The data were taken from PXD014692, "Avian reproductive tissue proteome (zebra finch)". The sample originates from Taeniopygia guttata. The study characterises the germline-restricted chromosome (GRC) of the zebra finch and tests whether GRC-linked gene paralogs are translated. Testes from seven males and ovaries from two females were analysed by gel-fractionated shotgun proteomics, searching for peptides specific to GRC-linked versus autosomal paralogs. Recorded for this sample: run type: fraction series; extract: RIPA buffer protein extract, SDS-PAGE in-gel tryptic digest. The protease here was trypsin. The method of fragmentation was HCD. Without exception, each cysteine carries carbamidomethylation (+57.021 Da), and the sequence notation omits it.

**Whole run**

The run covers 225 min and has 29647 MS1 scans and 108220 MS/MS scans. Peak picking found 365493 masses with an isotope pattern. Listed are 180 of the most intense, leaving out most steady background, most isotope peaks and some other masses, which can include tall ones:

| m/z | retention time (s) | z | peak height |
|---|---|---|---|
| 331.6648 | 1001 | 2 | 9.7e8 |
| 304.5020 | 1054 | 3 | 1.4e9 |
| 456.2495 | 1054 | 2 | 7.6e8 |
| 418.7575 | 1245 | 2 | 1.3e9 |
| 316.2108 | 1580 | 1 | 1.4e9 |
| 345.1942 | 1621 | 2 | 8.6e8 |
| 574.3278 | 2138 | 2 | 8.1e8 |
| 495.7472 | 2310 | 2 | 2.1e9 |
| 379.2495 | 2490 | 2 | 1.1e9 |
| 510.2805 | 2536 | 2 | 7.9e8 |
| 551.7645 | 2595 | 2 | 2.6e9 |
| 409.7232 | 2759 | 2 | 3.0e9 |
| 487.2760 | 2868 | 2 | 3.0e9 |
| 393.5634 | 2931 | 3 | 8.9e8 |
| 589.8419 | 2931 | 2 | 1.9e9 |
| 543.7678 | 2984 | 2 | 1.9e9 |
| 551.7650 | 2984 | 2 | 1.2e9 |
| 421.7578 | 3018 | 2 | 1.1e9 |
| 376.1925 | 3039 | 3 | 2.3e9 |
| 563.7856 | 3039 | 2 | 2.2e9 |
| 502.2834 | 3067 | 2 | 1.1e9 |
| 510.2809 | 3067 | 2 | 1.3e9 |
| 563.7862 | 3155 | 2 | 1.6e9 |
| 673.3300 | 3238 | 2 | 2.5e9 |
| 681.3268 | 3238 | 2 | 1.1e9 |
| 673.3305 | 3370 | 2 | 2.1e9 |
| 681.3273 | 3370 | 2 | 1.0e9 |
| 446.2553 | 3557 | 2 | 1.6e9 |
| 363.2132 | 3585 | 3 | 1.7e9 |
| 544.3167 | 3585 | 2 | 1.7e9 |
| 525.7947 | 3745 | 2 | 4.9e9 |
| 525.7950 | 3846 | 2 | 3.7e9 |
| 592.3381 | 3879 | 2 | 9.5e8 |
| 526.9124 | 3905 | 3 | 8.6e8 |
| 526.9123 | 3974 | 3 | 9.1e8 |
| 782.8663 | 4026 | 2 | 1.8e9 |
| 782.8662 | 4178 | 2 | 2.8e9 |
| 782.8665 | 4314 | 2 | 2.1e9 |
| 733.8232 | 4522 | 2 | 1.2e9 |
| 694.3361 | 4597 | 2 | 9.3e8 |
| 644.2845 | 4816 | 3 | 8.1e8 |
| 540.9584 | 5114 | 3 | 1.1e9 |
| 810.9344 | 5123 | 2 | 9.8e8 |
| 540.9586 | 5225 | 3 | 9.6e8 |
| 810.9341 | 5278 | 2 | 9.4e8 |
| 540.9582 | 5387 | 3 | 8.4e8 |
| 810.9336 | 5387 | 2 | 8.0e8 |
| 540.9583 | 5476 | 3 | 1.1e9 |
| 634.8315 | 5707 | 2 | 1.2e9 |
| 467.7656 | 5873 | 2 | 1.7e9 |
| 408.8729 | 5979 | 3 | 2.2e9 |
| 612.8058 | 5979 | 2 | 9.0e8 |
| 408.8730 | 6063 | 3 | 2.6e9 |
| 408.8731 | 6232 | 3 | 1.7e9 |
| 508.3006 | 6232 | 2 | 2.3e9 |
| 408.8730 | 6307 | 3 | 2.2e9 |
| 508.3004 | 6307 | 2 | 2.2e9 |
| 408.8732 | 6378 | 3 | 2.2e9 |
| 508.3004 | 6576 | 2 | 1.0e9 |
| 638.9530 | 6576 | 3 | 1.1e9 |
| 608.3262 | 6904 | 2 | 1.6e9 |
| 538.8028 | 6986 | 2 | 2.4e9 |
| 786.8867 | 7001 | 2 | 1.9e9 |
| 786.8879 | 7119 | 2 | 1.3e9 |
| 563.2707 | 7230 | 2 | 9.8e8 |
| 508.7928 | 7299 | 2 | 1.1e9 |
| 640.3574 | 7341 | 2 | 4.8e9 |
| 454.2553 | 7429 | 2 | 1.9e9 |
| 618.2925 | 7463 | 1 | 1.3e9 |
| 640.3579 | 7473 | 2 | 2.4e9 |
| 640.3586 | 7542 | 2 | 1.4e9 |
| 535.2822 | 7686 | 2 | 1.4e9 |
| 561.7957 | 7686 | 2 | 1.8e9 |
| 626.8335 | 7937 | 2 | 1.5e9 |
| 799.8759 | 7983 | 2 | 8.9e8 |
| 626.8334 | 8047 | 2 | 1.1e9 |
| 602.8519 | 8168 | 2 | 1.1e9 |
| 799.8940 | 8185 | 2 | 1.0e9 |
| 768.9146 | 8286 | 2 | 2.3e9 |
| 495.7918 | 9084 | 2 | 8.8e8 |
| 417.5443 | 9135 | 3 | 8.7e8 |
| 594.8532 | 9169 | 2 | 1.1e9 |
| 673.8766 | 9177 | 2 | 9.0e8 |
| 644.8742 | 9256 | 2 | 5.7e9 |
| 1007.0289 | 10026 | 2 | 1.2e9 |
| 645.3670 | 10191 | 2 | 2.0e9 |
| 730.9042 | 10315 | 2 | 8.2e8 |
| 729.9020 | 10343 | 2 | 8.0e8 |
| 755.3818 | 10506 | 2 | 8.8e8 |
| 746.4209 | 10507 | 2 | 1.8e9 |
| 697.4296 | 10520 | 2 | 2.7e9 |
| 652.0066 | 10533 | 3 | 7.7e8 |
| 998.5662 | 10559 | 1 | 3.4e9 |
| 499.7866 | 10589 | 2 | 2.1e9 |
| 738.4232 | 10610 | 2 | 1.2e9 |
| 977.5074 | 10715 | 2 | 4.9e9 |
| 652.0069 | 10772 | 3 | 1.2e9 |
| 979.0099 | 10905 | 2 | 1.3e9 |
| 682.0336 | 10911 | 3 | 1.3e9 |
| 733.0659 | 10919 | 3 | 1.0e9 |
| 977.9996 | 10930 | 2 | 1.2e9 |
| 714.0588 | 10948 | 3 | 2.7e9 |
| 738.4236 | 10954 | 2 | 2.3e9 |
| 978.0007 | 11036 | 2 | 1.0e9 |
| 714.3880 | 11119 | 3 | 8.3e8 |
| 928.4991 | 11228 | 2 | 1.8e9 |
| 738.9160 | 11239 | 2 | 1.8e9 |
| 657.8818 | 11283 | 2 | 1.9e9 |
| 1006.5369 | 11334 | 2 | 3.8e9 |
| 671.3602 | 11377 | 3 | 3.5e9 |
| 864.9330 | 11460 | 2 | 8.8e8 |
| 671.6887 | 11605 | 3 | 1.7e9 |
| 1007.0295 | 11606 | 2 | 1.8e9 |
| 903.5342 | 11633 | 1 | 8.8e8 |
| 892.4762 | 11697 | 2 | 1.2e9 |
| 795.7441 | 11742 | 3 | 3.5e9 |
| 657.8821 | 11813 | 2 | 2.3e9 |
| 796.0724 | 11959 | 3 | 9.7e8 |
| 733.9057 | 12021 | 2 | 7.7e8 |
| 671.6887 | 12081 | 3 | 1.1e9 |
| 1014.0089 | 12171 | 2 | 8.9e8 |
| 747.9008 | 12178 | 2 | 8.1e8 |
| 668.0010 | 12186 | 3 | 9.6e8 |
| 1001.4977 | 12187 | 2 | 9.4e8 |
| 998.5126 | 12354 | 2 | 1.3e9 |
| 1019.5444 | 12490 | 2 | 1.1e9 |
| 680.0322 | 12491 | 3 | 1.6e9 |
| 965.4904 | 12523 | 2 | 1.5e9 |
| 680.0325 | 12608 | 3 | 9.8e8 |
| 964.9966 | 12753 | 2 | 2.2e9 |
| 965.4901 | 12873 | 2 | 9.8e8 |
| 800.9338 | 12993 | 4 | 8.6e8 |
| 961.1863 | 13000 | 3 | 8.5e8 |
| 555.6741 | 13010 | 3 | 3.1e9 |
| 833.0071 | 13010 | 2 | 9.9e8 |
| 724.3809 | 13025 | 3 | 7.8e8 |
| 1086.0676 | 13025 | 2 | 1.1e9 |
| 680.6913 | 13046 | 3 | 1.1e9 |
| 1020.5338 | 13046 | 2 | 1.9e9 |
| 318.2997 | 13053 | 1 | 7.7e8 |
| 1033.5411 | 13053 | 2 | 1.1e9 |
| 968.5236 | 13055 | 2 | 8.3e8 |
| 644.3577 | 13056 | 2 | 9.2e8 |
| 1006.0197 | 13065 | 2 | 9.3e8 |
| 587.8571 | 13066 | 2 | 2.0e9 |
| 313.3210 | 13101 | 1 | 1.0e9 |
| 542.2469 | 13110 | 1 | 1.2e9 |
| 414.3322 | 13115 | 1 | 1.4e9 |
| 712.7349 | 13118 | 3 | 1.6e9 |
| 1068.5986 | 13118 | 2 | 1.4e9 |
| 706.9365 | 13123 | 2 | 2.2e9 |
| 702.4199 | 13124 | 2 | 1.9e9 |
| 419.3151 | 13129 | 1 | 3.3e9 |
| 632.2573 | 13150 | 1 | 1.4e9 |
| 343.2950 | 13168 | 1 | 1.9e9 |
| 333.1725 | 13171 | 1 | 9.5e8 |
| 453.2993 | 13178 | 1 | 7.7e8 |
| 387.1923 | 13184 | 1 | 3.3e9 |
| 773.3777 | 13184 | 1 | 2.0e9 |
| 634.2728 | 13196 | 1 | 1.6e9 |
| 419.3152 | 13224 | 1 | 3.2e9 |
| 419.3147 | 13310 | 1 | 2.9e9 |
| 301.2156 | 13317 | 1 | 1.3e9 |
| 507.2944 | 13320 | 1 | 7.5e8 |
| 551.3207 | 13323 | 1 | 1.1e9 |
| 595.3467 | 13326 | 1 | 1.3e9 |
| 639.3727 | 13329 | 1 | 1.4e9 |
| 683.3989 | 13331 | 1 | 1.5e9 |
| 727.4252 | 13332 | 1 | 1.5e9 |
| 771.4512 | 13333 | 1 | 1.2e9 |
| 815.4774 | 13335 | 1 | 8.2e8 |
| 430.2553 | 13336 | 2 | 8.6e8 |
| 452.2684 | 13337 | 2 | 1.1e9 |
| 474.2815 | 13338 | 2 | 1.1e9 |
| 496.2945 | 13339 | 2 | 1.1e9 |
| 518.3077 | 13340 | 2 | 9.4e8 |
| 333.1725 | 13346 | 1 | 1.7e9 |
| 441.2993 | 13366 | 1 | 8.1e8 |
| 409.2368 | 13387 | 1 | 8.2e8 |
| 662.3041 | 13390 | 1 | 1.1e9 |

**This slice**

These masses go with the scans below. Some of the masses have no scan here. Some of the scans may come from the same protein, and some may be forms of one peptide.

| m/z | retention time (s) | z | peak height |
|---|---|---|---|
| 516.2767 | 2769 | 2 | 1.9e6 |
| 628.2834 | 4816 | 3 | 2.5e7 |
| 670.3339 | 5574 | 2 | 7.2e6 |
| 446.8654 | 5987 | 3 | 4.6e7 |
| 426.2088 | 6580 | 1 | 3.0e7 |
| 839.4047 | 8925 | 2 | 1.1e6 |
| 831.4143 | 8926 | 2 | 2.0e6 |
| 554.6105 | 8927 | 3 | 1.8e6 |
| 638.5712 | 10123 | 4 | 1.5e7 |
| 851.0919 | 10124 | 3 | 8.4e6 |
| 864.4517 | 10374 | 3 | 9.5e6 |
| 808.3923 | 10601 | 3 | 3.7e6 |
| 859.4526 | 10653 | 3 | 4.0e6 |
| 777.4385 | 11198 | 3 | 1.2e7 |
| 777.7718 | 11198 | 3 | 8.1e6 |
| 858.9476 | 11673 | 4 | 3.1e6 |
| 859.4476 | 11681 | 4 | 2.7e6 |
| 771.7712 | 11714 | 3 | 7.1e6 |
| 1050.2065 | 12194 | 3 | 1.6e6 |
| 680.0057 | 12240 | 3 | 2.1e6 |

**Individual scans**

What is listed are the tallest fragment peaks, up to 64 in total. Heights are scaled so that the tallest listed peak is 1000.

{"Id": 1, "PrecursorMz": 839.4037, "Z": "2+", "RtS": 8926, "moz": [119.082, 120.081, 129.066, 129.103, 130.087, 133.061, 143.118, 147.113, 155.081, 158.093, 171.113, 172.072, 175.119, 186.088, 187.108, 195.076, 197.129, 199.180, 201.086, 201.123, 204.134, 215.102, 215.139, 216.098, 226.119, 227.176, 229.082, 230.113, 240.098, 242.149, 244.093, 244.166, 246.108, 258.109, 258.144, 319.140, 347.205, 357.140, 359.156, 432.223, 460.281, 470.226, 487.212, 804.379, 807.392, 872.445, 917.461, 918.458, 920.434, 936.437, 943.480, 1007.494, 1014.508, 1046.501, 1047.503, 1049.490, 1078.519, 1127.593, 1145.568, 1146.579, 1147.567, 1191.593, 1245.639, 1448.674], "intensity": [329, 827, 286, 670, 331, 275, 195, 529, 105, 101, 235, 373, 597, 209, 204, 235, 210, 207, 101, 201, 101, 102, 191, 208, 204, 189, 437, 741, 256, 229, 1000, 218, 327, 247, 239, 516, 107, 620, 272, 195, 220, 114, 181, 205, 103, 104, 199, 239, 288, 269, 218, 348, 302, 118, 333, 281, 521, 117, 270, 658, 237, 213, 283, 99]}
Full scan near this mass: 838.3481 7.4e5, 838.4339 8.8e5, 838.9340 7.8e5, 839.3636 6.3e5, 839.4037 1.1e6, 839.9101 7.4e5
ID: TQEQLAAEM(+15.99)AELTAR [probable, 90%]
Protein: Moesin (MSN, H0YX94)
Fragment matches: y1+ (175.119), y3+ (347.205), y4+ (460.281), y7+ (807.392), y8+ (936.437), y9+ (1007.494), y10+ (1078.519), y11+ (1191.593), b2+ (230.113), b3+ (359.156), b4+ (487.212), y1-NH3+ (158.093), y8-CH4SO+ (872.445), y9-CH4SO+ (943.480)

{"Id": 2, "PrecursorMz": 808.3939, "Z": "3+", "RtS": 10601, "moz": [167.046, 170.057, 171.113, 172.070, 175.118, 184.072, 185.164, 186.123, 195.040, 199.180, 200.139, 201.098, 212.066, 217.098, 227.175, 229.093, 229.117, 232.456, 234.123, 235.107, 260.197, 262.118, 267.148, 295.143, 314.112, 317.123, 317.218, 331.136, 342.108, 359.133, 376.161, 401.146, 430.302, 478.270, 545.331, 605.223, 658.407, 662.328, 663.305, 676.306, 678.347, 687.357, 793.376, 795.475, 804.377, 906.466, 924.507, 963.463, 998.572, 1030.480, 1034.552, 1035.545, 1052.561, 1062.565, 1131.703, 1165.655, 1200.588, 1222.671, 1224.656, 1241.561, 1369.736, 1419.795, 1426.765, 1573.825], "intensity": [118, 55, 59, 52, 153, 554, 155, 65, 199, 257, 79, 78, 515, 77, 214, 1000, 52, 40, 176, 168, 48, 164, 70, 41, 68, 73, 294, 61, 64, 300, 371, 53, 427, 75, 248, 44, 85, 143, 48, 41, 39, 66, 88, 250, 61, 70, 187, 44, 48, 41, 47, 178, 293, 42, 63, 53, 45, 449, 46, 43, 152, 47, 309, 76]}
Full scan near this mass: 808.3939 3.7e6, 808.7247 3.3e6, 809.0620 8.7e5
ID: NNFSDTGNFGFGIQEHIDLGIK [confident, 99%]
Protein: Large ribosomal subunit protein uL5 (RPL11, H0YSI9)
Fragment matches: y2+ (260.197), y3+ (317.218), y4+ (430.302), y5+ (545.331), y6+ (658.407), y7+ (795.475), y8+ (924.507), y9+ (1052.561), y10+ (1165.655), y11+ (1222.671), y12+ (1369.736), y13+ (1426.765), y14+ (1573.825), b2+ (229.093), b3+ (376.161), y9-H2O+ (1034.552), y9-NH3+ (1035.545), b2-NH3+ (212.066), b3-NH3+ (359.133), a2+ (201.098), int GI (171.113), int GN (172.070), int FS-H2O (217.098), int ID (229.117), int NF-CO (234.123), int FS (235.107), int NF (262.118)

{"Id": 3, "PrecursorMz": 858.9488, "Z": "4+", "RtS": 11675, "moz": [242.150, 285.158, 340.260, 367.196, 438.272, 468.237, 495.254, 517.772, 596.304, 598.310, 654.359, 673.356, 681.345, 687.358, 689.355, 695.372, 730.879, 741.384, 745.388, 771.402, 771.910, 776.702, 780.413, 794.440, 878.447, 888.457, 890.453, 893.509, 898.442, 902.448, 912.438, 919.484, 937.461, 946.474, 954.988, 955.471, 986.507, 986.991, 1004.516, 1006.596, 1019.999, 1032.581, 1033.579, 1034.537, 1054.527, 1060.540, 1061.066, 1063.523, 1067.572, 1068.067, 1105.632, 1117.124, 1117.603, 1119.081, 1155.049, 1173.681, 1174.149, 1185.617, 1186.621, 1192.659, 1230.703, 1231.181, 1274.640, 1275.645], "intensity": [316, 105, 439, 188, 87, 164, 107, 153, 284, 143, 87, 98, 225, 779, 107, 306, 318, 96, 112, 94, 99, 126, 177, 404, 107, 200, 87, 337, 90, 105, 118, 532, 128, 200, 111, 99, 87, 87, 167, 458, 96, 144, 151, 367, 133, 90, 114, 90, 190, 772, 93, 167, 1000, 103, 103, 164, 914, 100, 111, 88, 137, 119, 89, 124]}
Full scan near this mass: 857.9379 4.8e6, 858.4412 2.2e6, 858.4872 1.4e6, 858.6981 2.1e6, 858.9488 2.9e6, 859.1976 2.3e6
ID: QREEVVHGVPTEVVCTAFSNSVLVVVTQYGK at M+1 [likely, 80%]; or QREEVVHGVPTEVVCTAFSN(+0.98)SVLVVVTQYGK [unlikely, 5%]
A deamidated peptide is hard to tell from a heavier isotope of the unmodified one.
Protein: Proteasome assembly chaperone 3 (PSMG3, H0ZCZ1)
Fragment matches for the leading candidate: y3+ (367.196), y4+ (495.254), y5+ (596.304), y6+ (695.372), y7+ (794.440), y8+ (893.509), y9+ (1006.596), y18++ (986.507), b6+ (741.384), b7+ (878.447), b8++ (468.237), b9+ (1034.537), b9++ (517.772), b12++ (681.345), b13++ (730.879), b14++ (780.413), b17++ (946.474), b18++ (1019.999), b19++ (1063.523), b14-H2O++ (771.402), b14-NH3++ (771.910), b16-NH3++ (902.448), b17-H2O++ (937.461), b19-H2O++ (1054.527), b21-H2O++ (1155.049)

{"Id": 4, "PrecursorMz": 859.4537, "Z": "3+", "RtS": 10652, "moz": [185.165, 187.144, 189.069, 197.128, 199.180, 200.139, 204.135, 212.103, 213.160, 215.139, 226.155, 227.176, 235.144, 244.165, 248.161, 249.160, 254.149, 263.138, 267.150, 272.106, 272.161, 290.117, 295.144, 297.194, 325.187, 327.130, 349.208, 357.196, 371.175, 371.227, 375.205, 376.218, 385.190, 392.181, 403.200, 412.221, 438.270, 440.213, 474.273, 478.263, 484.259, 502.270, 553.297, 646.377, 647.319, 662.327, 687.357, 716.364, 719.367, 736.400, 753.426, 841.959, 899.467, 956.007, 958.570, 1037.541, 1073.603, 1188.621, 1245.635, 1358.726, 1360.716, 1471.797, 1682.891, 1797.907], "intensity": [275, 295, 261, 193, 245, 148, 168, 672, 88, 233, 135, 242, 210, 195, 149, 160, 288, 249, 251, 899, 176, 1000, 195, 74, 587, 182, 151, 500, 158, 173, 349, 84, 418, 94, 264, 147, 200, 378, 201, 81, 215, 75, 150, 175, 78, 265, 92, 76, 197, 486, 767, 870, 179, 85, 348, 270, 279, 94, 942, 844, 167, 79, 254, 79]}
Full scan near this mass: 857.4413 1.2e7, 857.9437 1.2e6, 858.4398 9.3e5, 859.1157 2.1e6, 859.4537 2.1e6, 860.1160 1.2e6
ID: MGTIVYLDPNIIGDDVGRPSLTTK at M+1 [confident, 99%]
Protein: Proteasome assembly chaperone 3 (PSMG3, H0ZCZ1)
Fragment matches: y2+ (248.161), y3+ (349.208), y6+ (646.377), y9+ (958.570), y10+ (1073.603), y11+ (1188.621), y12+ (1245.635), y13+ (1358.726), y14+ (1471.797), y14++ (736.400), y16+ (1682.891), y16++ (841.959), y17+ (1797.907), y17++ (899.467), y18++ (956.007), y19++ (1037.541), b2+ (189.069), b3+ (290.117), b4+ (403.200), b5+ (502.270), b3-H2O+ (272.106), b4-H2O+ (385.190), b5-H2O+ (484.259), b6-H2O+ (647.319), a4+ (375.205), a5+ (474.273), int IV-CO (185.165), int TI-CO (187.144), int TI-H2O (197.128), int II-CO (199.180), int PN (212.103), int IV (213.160), int TI (215.139), int II (227.176), int VY-CO (235.144), int GTI-H2O (254.149), int VY (263.138), int GTI (272.161), int PNI (325.187), int DPN (327.130), int GTIV (371.227), int YLD (392.181), int PNII (438.270), int LDPN (440.213)

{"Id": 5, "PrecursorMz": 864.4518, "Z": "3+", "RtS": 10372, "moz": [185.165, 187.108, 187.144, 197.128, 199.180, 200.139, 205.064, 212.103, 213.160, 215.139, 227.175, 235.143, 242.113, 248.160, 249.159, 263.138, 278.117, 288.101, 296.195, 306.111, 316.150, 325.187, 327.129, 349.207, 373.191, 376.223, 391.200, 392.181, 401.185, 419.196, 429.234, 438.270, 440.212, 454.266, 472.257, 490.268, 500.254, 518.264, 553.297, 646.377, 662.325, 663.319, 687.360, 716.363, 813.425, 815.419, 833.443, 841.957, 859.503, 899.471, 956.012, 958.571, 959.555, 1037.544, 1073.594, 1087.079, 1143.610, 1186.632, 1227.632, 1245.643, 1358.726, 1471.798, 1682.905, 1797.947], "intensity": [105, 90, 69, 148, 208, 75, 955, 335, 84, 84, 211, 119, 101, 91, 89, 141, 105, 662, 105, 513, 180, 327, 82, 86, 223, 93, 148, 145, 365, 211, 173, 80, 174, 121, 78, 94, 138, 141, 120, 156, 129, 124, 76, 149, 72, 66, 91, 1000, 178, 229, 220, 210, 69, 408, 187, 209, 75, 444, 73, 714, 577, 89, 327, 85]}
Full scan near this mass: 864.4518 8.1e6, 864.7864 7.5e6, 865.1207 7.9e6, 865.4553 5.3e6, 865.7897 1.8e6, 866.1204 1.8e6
ID: M(+15.99)GTIVYLDPNIIGDDVGRPSLTTK [confident, 99%]
Protein: Proteasome assembly chaperone 3 (PSMG3, H0ZCZ1)
Fragment matches: y2+ (248.160), y3+ (349.207), y6+ (646.377), y8+ (859.503), y9+ (958.571), y10+ (1073.594), y12+ (1245.643), y13+ (1358.726), y14+ (1471.798), y16+ (1682.905), y16++ (841.957), y17+ (1797.947), y17++ (899.471), y18++ (956.012), y19++ (1037.544), y20++ (1087.079), y21++ (1143.610), b2+ (205.064), b3+ (306.111), b4+ (419.196), b5+ (518.264), y12-H2O+ (1227.632), y16-NH3++ (833.443), b3-CH4SO+ (242.113), b3-H2O+ (288.101), b4-H2O+ (401.185), b5-CH4SO+ (454.266), b5-H2O+ (500.254), b6-H2O+ (663.319), a3+ (278.117), a4+ (391.200), a5+ (490.268), int IV-CO (185.165), int TI-CO (187.144), int TI-H2O (197.128), int II-CO (199.180), int PN (212.103), int IV (213.160), int TI (215.139), int II (227.175), int VY-CO (235.143), int VY (263.138), int PNI (325.187), int DPN (327.129), int IVY (376.223), int YLD (392.181), int PNII (438.270), int LDPN (440.212)

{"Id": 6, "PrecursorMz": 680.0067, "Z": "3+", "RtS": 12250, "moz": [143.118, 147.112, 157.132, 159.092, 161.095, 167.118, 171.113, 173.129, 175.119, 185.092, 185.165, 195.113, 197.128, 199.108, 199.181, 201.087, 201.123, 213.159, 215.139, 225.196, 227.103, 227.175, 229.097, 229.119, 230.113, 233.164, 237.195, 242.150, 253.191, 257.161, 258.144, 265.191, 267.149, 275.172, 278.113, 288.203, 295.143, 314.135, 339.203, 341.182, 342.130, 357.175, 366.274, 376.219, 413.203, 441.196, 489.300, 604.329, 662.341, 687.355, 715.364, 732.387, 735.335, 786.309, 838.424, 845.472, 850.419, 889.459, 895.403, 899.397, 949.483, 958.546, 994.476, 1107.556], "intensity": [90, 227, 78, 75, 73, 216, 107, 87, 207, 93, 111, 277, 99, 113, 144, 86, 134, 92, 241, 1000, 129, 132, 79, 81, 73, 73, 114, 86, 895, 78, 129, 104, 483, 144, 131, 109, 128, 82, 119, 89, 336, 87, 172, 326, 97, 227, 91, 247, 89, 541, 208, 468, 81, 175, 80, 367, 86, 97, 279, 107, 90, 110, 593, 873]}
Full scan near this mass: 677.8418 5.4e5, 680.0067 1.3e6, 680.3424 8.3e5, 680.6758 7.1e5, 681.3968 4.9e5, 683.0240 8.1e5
ID: FFPEDVSEELIQDITQK [confident, 99%]
Protein: a variant or close relative of Moesin (MSN, H0YX94)
Fragment matches: y1+ (147.112), y2+ (275.172), y3+ (376.219), y4+ (489.300), y5+ (604.329), y6+ (732.387), y7+ (845.472), y8+ (958.546), b2+ (295.143), b6+ (735.335), y2-H2O+ (257.161), y2-NH3+ (258.144), y6-NH3+ (715.364), a2+ (267.149), int PED (342.130), int IQD (357.175), int PEDV (441.196)

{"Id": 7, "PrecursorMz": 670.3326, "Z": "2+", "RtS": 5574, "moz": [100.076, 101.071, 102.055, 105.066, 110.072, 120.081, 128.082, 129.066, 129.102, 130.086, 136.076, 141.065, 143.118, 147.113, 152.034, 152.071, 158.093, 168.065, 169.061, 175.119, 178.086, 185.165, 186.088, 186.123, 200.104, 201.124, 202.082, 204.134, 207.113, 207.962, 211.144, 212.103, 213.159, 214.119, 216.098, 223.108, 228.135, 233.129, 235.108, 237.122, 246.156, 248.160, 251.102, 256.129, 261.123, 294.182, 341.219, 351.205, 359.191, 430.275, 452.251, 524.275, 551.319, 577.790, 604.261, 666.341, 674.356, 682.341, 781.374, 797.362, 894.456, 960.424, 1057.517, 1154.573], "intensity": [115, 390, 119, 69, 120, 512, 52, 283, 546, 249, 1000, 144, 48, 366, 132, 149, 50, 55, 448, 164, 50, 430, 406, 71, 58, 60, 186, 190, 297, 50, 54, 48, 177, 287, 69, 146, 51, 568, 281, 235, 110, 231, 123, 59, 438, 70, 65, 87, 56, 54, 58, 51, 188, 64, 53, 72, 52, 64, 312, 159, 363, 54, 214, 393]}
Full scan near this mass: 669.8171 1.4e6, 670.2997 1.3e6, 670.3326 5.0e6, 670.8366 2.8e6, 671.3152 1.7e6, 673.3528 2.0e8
ID: GQPYIDDVGTFK [confident, 99%]
Protein: Myelin protein P0 (MPZ, A0A674GI80)
Fragment matches: y1+ (147.113), y2+ (294.182), y4+ (452.251), y5+ (551.319), y6+ (666.341), y7+ (781.374), y8+ (894.456), y9+ (1057.517), y10+ (1154.573), y10++ (577.790), b2+ (186.088), y1-H2O+ (129.102), y1-NH3+ (130.086), b2-NH3+ (169.061), a2+ (158.093), int PYIDD (604.261), imm. Q (101.071), imm. F (120.081), imm. Y (136.076)

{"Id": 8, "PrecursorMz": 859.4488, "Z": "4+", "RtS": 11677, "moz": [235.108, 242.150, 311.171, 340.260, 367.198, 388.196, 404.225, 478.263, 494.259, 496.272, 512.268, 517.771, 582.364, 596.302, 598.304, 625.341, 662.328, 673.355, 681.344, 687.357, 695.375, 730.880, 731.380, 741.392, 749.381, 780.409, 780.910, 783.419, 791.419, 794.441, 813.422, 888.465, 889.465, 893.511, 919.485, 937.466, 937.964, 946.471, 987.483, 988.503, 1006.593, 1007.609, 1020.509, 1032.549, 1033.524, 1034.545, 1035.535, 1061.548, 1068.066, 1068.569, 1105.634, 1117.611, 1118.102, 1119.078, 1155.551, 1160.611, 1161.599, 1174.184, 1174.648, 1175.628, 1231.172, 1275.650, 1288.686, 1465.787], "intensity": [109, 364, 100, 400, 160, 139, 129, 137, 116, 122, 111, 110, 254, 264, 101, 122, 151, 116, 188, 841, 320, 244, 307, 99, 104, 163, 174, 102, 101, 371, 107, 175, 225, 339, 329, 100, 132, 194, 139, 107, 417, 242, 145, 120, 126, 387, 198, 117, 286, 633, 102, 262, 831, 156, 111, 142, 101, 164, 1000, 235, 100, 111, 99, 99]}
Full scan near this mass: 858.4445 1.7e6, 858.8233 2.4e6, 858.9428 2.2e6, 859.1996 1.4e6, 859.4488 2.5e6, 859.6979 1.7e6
ID: QREEVVHGVPTEVVCTAFSNSVLVVVTQYGK at M+3 [likely, 80%]; or QREEVVHGVPTEVVCTAFSN(+0.98)SVLVVVTQYGK at M+2 [unlikely, 10%]
A deamidated peptide is hard to tell from a heavier isotope of the unmodified one.
Protein: Proteasome assembly chaperone 3 (PSMG3, H0ZCZ1)
Fragment matches for the leading candidate: y3+ (367.198), y5+ (596.302), y6+ (695.375), y7+ (794.441), y8+ (893.511), y9+ (1006.593), b6+ (741.392), b9+ (1034.545), b9++ (517.771), b12++ (681.344), b13++ (730.880), b14++ (780.409), b17++ (946.471), b17-H2O++ (937.466), b17-NH3++ (937.964), b21-NH3++ (1155.551), b13++ iso1 (731.380), b14++ iso1 (780.910)

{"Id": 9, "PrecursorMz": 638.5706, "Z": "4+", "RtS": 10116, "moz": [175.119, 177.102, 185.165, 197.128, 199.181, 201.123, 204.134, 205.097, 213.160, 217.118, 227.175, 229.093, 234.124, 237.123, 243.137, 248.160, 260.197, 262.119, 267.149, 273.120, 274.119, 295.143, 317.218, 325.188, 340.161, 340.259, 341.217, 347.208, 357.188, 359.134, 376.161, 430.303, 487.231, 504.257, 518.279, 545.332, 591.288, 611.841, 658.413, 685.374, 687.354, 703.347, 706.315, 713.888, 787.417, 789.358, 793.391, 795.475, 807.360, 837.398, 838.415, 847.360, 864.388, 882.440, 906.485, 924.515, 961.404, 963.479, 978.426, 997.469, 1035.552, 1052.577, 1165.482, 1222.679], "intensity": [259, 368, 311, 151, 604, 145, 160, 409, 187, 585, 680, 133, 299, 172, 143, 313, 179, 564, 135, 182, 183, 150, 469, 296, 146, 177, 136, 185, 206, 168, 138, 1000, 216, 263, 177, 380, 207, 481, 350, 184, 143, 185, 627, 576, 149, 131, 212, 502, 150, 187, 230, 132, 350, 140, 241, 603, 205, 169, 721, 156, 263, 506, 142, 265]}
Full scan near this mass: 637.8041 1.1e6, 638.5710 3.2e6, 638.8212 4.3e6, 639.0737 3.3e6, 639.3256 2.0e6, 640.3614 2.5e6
Compared with scan 2, the neutral mass is about 128.09 Da heavier. The peaks in common include that scan's y3+, y4+, y5+, y6+, y7+, y8+, y9+ and y11+. Moved by the same mass: scan 2's b2+ to 357.188 (b3+ here), b3+ to 504.257 (b4+ here).
ID: KNNFSDTGNFGFGIQEHIDLGIK [confident, 99%]
Protein: Large ribosomal subunit protein uL5 (RPL11, H0YSI9)
Fragment matches: y2+ (260.197), y3+ (317.218), y4+ (430.303), y5+ (545.332), y6+ (658.413), y7+ (795.475), y8+ (924.515), y9+ (1052.577), y11+ (1222.679), y11++ (611.841), y12++ (685.374), y13++ (713.888), y14++ (787.417), b3+ (357.188), b4+ (504.257), b5+ (591.288), b6+ (706.315), b7+ (807.360), b8+ (864.388), b9+ (978.426), y9-NH3+ (1035.552), y9-NH3++ (518.279), b3-NH3+ (340.161), b4-NH3+ (487.231), b7-H2O+ (789.358), b8-NH3+ (847.360), b9-NH3+ (961.404), b11-NH3+ (1165.482), int FG-CO (177.102), int FG (205.097), int NN (229.093), int NF-CO (234.124), int NF (262.119), int TGN (273.120), int NNF (376.161)

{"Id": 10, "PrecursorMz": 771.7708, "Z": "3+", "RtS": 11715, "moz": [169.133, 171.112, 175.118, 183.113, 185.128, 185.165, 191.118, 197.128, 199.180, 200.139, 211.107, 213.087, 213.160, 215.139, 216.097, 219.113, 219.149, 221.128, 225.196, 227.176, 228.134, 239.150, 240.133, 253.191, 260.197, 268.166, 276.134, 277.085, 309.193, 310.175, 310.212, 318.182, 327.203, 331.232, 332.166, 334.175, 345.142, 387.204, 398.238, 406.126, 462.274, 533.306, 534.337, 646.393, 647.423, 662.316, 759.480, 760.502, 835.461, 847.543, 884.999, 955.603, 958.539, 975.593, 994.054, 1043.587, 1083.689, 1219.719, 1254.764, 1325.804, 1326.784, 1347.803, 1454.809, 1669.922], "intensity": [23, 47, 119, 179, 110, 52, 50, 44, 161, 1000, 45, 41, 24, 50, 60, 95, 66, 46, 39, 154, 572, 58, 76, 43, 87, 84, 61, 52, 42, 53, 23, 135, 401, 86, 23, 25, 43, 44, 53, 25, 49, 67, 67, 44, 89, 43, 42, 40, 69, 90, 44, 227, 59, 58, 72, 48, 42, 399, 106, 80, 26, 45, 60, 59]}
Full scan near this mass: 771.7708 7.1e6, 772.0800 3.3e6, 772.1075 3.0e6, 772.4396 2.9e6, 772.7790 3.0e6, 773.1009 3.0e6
ID: NLVAFVSQEAGNKPVLLAMALK [confident, 99%]
Protein: Proteasome assembly chaperone 3 (PSMG3, H0ZCZ1)
Fragment matches: y2+ (260.197), y3+ (331.232), y4+ (462.274), y5+ (533.306), y6+ (646.393), y7+ (759.480), y9+ (955.603), y10+ (1083.689), y12+ (1254.764), y13+ (1325.804), y16+ (1669.922), y16++ (835.461), y17++ (884.999), y18++ (958.539), y19++ (994.054), y20++ (1043.587), b2+ (228.134), b3+ (327.203), b4+ (398.238), b2-NH3+ (211.107), b3-H2O+ (309.193), b3-NH3+ (310.175), a2+ (200.139), int PV-CO (169.133), int VA (171.112), int LA (185.128), int LV-CO (185.165), int AF-CO (191.118), int PV (197.128), int LL-CO (199.180), int LV (213.160), int SQ (216.097), int AF (219.113), int LL (227.176), int PVL (310.212), int VAF (318.182), int FVS (334.175), int SQE (345.142), int LAMA (387.204)

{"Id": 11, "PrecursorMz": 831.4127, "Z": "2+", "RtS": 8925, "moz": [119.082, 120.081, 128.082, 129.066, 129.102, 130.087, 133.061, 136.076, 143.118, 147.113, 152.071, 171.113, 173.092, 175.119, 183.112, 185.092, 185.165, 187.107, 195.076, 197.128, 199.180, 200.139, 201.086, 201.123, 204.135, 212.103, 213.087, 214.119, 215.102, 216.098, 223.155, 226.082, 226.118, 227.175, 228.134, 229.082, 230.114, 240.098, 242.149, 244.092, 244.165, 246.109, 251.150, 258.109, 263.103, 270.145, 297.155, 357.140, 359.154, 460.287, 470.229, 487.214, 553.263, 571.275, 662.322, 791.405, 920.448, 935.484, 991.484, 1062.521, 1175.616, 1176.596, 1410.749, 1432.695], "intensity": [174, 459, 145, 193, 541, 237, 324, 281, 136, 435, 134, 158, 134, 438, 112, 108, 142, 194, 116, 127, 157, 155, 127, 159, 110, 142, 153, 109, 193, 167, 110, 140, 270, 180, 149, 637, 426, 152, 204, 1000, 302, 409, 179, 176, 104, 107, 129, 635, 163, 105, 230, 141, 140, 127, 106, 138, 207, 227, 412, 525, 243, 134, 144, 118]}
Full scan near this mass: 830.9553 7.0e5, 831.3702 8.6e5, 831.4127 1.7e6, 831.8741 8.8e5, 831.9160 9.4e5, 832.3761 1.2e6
Relative to scan 1, the neutral mass is about 15.98 Da lighter. Shared peaks include that scan's b2+, b3+, b4+, y1+ and y4+. Shifted by that mass: that scan's y7+ to 791.405, y8+ to 920.448, y10+ to 1062.521.
ID: TQEQLAAEMAELTAR [confident, 99%]
Protein: Moesin (MSN, H0YX94)
Fragment matches: y1+ (175.119), y4+ (460.287), y7+ (791.405), y8+ (920.448), y9+ (991.484), y10+ (1062.521), y13+ (1432.695), b2+ (230.114), b3+ (359.154), b4+ (487.214), b2-H2O+ (212.103), b2-NH3+ (213.087)

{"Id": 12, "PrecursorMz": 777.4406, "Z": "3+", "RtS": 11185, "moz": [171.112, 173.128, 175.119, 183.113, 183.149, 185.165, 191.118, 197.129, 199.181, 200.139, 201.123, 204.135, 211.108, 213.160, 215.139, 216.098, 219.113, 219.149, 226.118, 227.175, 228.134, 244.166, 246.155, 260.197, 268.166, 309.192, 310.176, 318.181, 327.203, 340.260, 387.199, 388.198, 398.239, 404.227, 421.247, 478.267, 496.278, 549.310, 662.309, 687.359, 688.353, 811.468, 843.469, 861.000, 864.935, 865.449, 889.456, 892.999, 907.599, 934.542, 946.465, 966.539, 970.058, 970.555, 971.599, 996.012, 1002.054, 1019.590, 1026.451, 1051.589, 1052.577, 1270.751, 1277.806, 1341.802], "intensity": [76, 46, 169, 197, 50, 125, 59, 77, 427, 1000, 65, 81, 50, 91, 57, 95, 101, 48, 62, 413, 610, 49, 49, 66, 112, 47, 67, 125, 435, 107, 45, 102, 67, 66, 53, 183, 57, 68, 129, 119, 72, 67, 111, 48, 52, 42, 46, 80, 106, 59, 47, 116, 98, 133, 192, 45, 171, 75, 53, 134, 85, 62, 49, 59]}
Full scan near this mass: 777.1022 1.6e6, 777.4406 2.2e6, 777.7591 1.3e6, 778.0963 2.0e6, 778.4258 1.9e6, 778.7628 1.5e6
ID: NLVAFVSQEAGNKPVLLAM(+15.99)ALK at M+1 [confident, 99%]
Protein: Proteasome assembly chaperone 3 (PSMG3, H0ZCZ1)
Fragment matches: y2+ (260.197), y4+ (478.267), y5+ (549.310), y9+ (971.599), y12+ (1270.751), y13+ (1341.802), y16++ (843.469), y17++ (892.999), y18++ (966.539), y19++ (1002.054), y20++ (1051.589), b2+ (228.134), b3+ (327.203), b4+ (398.239), y9-CH4SO+ (907.599), y16-CH4SO++ (811.468), y17-CH4SO++ (861.000), y18-CH4SO++ (934.542), y19-CH4SO++ (970.058), y20-CH4SO++ (1019.590), b2-NH3+ (211.108), b3-H2O+ (309.192), b3-NH3+ (310.176), a2+ (200.139), int VA (171.112), int LV-CO (185.165), int AF-CO (191.118), int PV (197.129), int LL-CO (199.181), int LV (213.160), int SQ (216.098), int AF (219.113), int LL (227.175), int VAF (318.181), y19-CH4SO++ iso1 (970.555)

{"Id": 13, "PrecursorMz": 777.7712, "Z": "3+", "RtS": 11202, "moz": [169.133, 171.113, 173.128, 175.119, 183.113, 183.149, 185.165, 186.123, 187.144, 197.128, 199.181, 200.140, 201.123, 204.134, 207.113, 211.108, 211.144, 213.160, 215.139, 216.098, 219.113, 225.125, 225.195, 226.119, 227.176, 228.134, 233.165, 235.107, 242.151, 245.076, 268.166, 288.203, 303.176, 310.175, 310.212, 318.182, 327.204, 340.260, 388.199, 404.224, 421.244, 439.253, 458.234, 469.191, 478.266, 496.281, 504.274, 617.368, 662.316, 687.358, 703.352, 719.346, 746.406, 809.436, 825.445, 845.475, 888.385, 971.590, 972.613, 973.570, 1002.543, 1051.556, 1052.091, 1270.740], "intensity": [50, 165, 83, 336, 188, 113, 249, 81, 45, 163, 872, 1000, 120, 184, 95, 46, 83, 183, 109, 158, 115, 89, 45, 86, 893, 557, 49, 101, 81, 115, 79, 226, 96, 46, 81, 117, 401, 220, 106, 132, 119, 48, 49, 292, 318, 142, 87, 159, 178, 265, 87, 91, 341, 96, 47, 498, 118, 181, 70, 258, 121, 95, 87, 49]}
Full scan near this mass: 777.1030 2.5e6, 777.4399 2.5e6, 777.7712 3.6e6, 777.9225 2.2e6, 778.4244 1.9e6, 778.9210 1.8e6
ID: NLVAFVSQEAGNKPVLLAM(+15.99)ALK at M+2 [possible, 40%]; or NLVAFVSQ(+0.98)EAGNKPVLLAM(+15.99)ALK at M+1 [unlikely, 15%]; or NLVAFVSQEAGN(+0.98)KPVLLAM(+15.99)ALK at M+1 [unlikely, 5%]
A deamidated peptide is hard to tell from a heavier isotope of the unmodified one.
Protein: Proteasome assembly chaperone 3 (PSMG3, H0ZCZ1), if the peptide is right
Fragment matches for the leading candidate: y4+ (478.266), y9+ (971.590), y12+ (1270.740), b2+ (228.134), b3+ (327.204), b2-NH3+ (211.108), b3-NH3+ (310.175), b16-H2O++ (825.445), a2+ (200.140), int PVL (310.212), int VAF (318.182)

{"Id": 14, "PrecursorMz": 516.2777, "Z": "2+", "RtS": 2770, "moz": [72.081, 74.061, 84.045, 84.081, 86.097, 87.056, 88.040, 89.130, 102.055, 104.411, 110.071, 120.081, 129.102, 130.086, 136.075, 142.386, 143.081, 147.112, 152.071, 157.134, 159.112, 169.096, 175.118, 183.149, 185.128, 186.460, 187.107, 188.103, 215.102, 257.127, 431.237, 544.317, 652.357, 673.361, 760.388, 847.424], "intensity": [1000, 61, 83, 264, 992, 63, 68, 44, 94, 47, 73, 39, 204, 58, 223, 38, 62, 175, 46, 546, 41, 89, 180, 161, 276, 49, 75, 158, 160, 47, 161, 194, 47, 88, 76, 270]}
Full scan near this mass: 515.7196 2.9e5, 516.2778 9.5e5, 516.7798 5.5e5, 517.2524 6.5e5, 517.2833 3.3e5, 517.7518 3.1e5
ID: ALSSELANAR [confident, 99%]
Protein: Moesin (MSN, H0YX94)
Fragment matches: y1+ (175.118), y4+ (431.237), y5+ (544.317), y6+ (673.361), y7+ (760.388), y8+ (847.424), b2+ (185.128), a2+ (157.134), imm. E-H2O (84.045), imm. L/I (86.097), imm. N (87.056), imm. E (102.055)

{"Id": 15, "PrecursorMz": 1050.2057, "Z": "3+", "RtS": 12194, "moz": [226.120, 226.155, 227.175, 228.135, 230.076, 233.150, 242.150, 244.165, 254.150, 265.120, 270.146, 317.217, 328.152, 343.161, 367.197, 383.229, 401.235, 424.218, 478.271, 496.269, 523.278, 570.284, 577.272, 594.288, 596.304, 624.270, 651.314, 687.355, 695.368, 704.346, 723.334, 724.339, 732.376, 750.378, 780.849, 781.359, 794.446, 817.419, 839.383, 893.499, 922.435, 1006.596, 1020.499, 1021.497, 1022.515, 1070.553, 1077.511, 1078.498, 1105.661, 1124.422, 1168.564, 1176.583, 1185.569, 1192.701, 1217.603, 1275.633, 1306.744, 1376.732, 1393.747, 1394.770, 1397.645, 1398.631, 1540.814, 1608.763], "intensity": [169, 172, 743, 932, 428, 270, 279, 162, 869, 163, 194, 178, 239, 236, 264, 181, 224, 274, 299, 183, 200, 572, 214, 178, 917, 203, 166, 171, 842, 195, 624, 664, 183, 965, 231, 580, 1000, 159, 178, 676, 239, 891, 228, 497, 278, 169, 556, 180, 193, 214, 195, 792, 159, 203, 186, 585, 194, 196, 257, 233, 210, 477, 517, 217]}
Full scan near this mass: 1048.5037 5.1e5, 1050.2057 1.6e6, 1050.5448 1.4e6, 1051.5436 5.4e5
ID: EEVVHGVPTEVVCTAFSNSVLVVVTQYGK at M+1 [confident, 98%]
Protein: Proteasome assembly chaperone 3 (PSMG3, H0ZCZ1)
Fragment matches: y3+ (367.197), y5+ (596.304), y6+ (695.368), y7+ (794.446), y8+ (893.499), y9+ (1006.596), y10+ (1105.661), y11+ (1192.701), y12+ (1306.744), y13+ (1393.747), y14+ (1540.814), b5+ (594.288), b6+ (651.314), b7+ (750.378), b8++ (424.218), b10+ (1077.511), b11+ (1176.583), b12+ (1275.633), y13-NH3+ (1376.732), b7-H2O+ (732.376), b22-H2O++ (1168.564), int GVP (254.150), int PTE (328.152)

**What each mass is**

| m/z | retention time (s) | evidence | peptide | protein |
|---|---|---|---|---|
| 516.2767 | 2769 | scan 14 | ALSSELANAR | MSN |
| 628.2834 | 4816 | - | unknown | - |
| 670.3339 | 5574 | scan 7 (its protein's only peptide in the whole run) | GQPYIDDVGTFK | MPZ (rests on one peptide) |
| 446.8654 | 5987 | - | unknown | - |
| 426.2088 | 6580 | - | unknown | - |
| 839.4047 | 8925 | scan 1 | TQEQLAAEM(+15.99)AELTAR | MSN |
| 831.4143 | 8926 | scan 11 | TQEQLAAEMAELTAR | MSN |
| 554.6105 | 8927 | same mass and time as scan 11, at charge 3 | TQEQLAAEMAELTAR | MSN |
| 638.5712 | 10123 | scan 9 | KNNFSDTGNFGFGIQEHIDLGIK | RPL11 |
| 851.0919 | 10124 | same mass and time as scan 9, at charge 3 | KNNFSDTGNFGFGIQEHIDLGIK | RPL11 |
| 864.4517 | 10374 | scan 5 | M(+15.99)GTIVYLDPNIIGDDVGRPSLTTK | PSMG3 |
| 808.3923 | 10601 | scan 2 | NNFSDTGNFGFGIQEHIDLGIK | RPL11 |
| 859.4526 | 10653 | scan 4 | MGTIVYLDPNIIGDDVGRPSLTTK at M+1 | PSMG3 |
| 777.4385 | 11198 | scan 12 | NLVAFVSQEAGNKPVLLAM(+15.99)ALK at M+1 | PSMG3 |
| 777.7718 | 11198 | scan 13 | NLVAFVSQEAGNKPVLLAM(+15.99)ALK at M+2 (only a guess) | PSMG3, if the peptide is right |
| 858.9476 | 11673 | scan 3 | QREEVVHGVPTEVVCTAFSNSVLVVVTQYGK at M+1 (uncertain) | PSMG3 |
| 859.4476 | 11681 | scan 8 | QREEVVHGVPTEVVCTAFSNSVLVVVTQYGK at M+3 (uncertain) | PSMG3 |
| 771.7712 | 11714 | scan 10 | NLVAFVSQEAGNKPVLLAMALK | PSMG3 |
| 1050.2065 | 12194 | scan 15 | EEVVHGVPTEVVCTAFSNSVLVVVTQYGK at M+1 | PSMG3 |
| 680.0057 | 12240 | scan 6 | FFPEDVSEELIQDITQK | a variant or close relative of MSN |

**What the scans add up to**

- Scans 1, 6, 11 and 14: 3 peptides of Moesin (MSN, H0YX94) or of its close relatives.
- Scans 2 and 9: 2 peptides of Large ribosomal subunit protein uL5 (RPL11, H0YSI9). These scans cover residues 96-118 of its 178 residues.
- Scans 3, 4, 5, 8, 10, 12 and 15: 4 peptides of Proteasome assembly chaperone 3 (PSMG3, H0ZCZ1). These scans cover residues 41-95 and 111-132 of its 152 residues. Scan 13 may belong here too.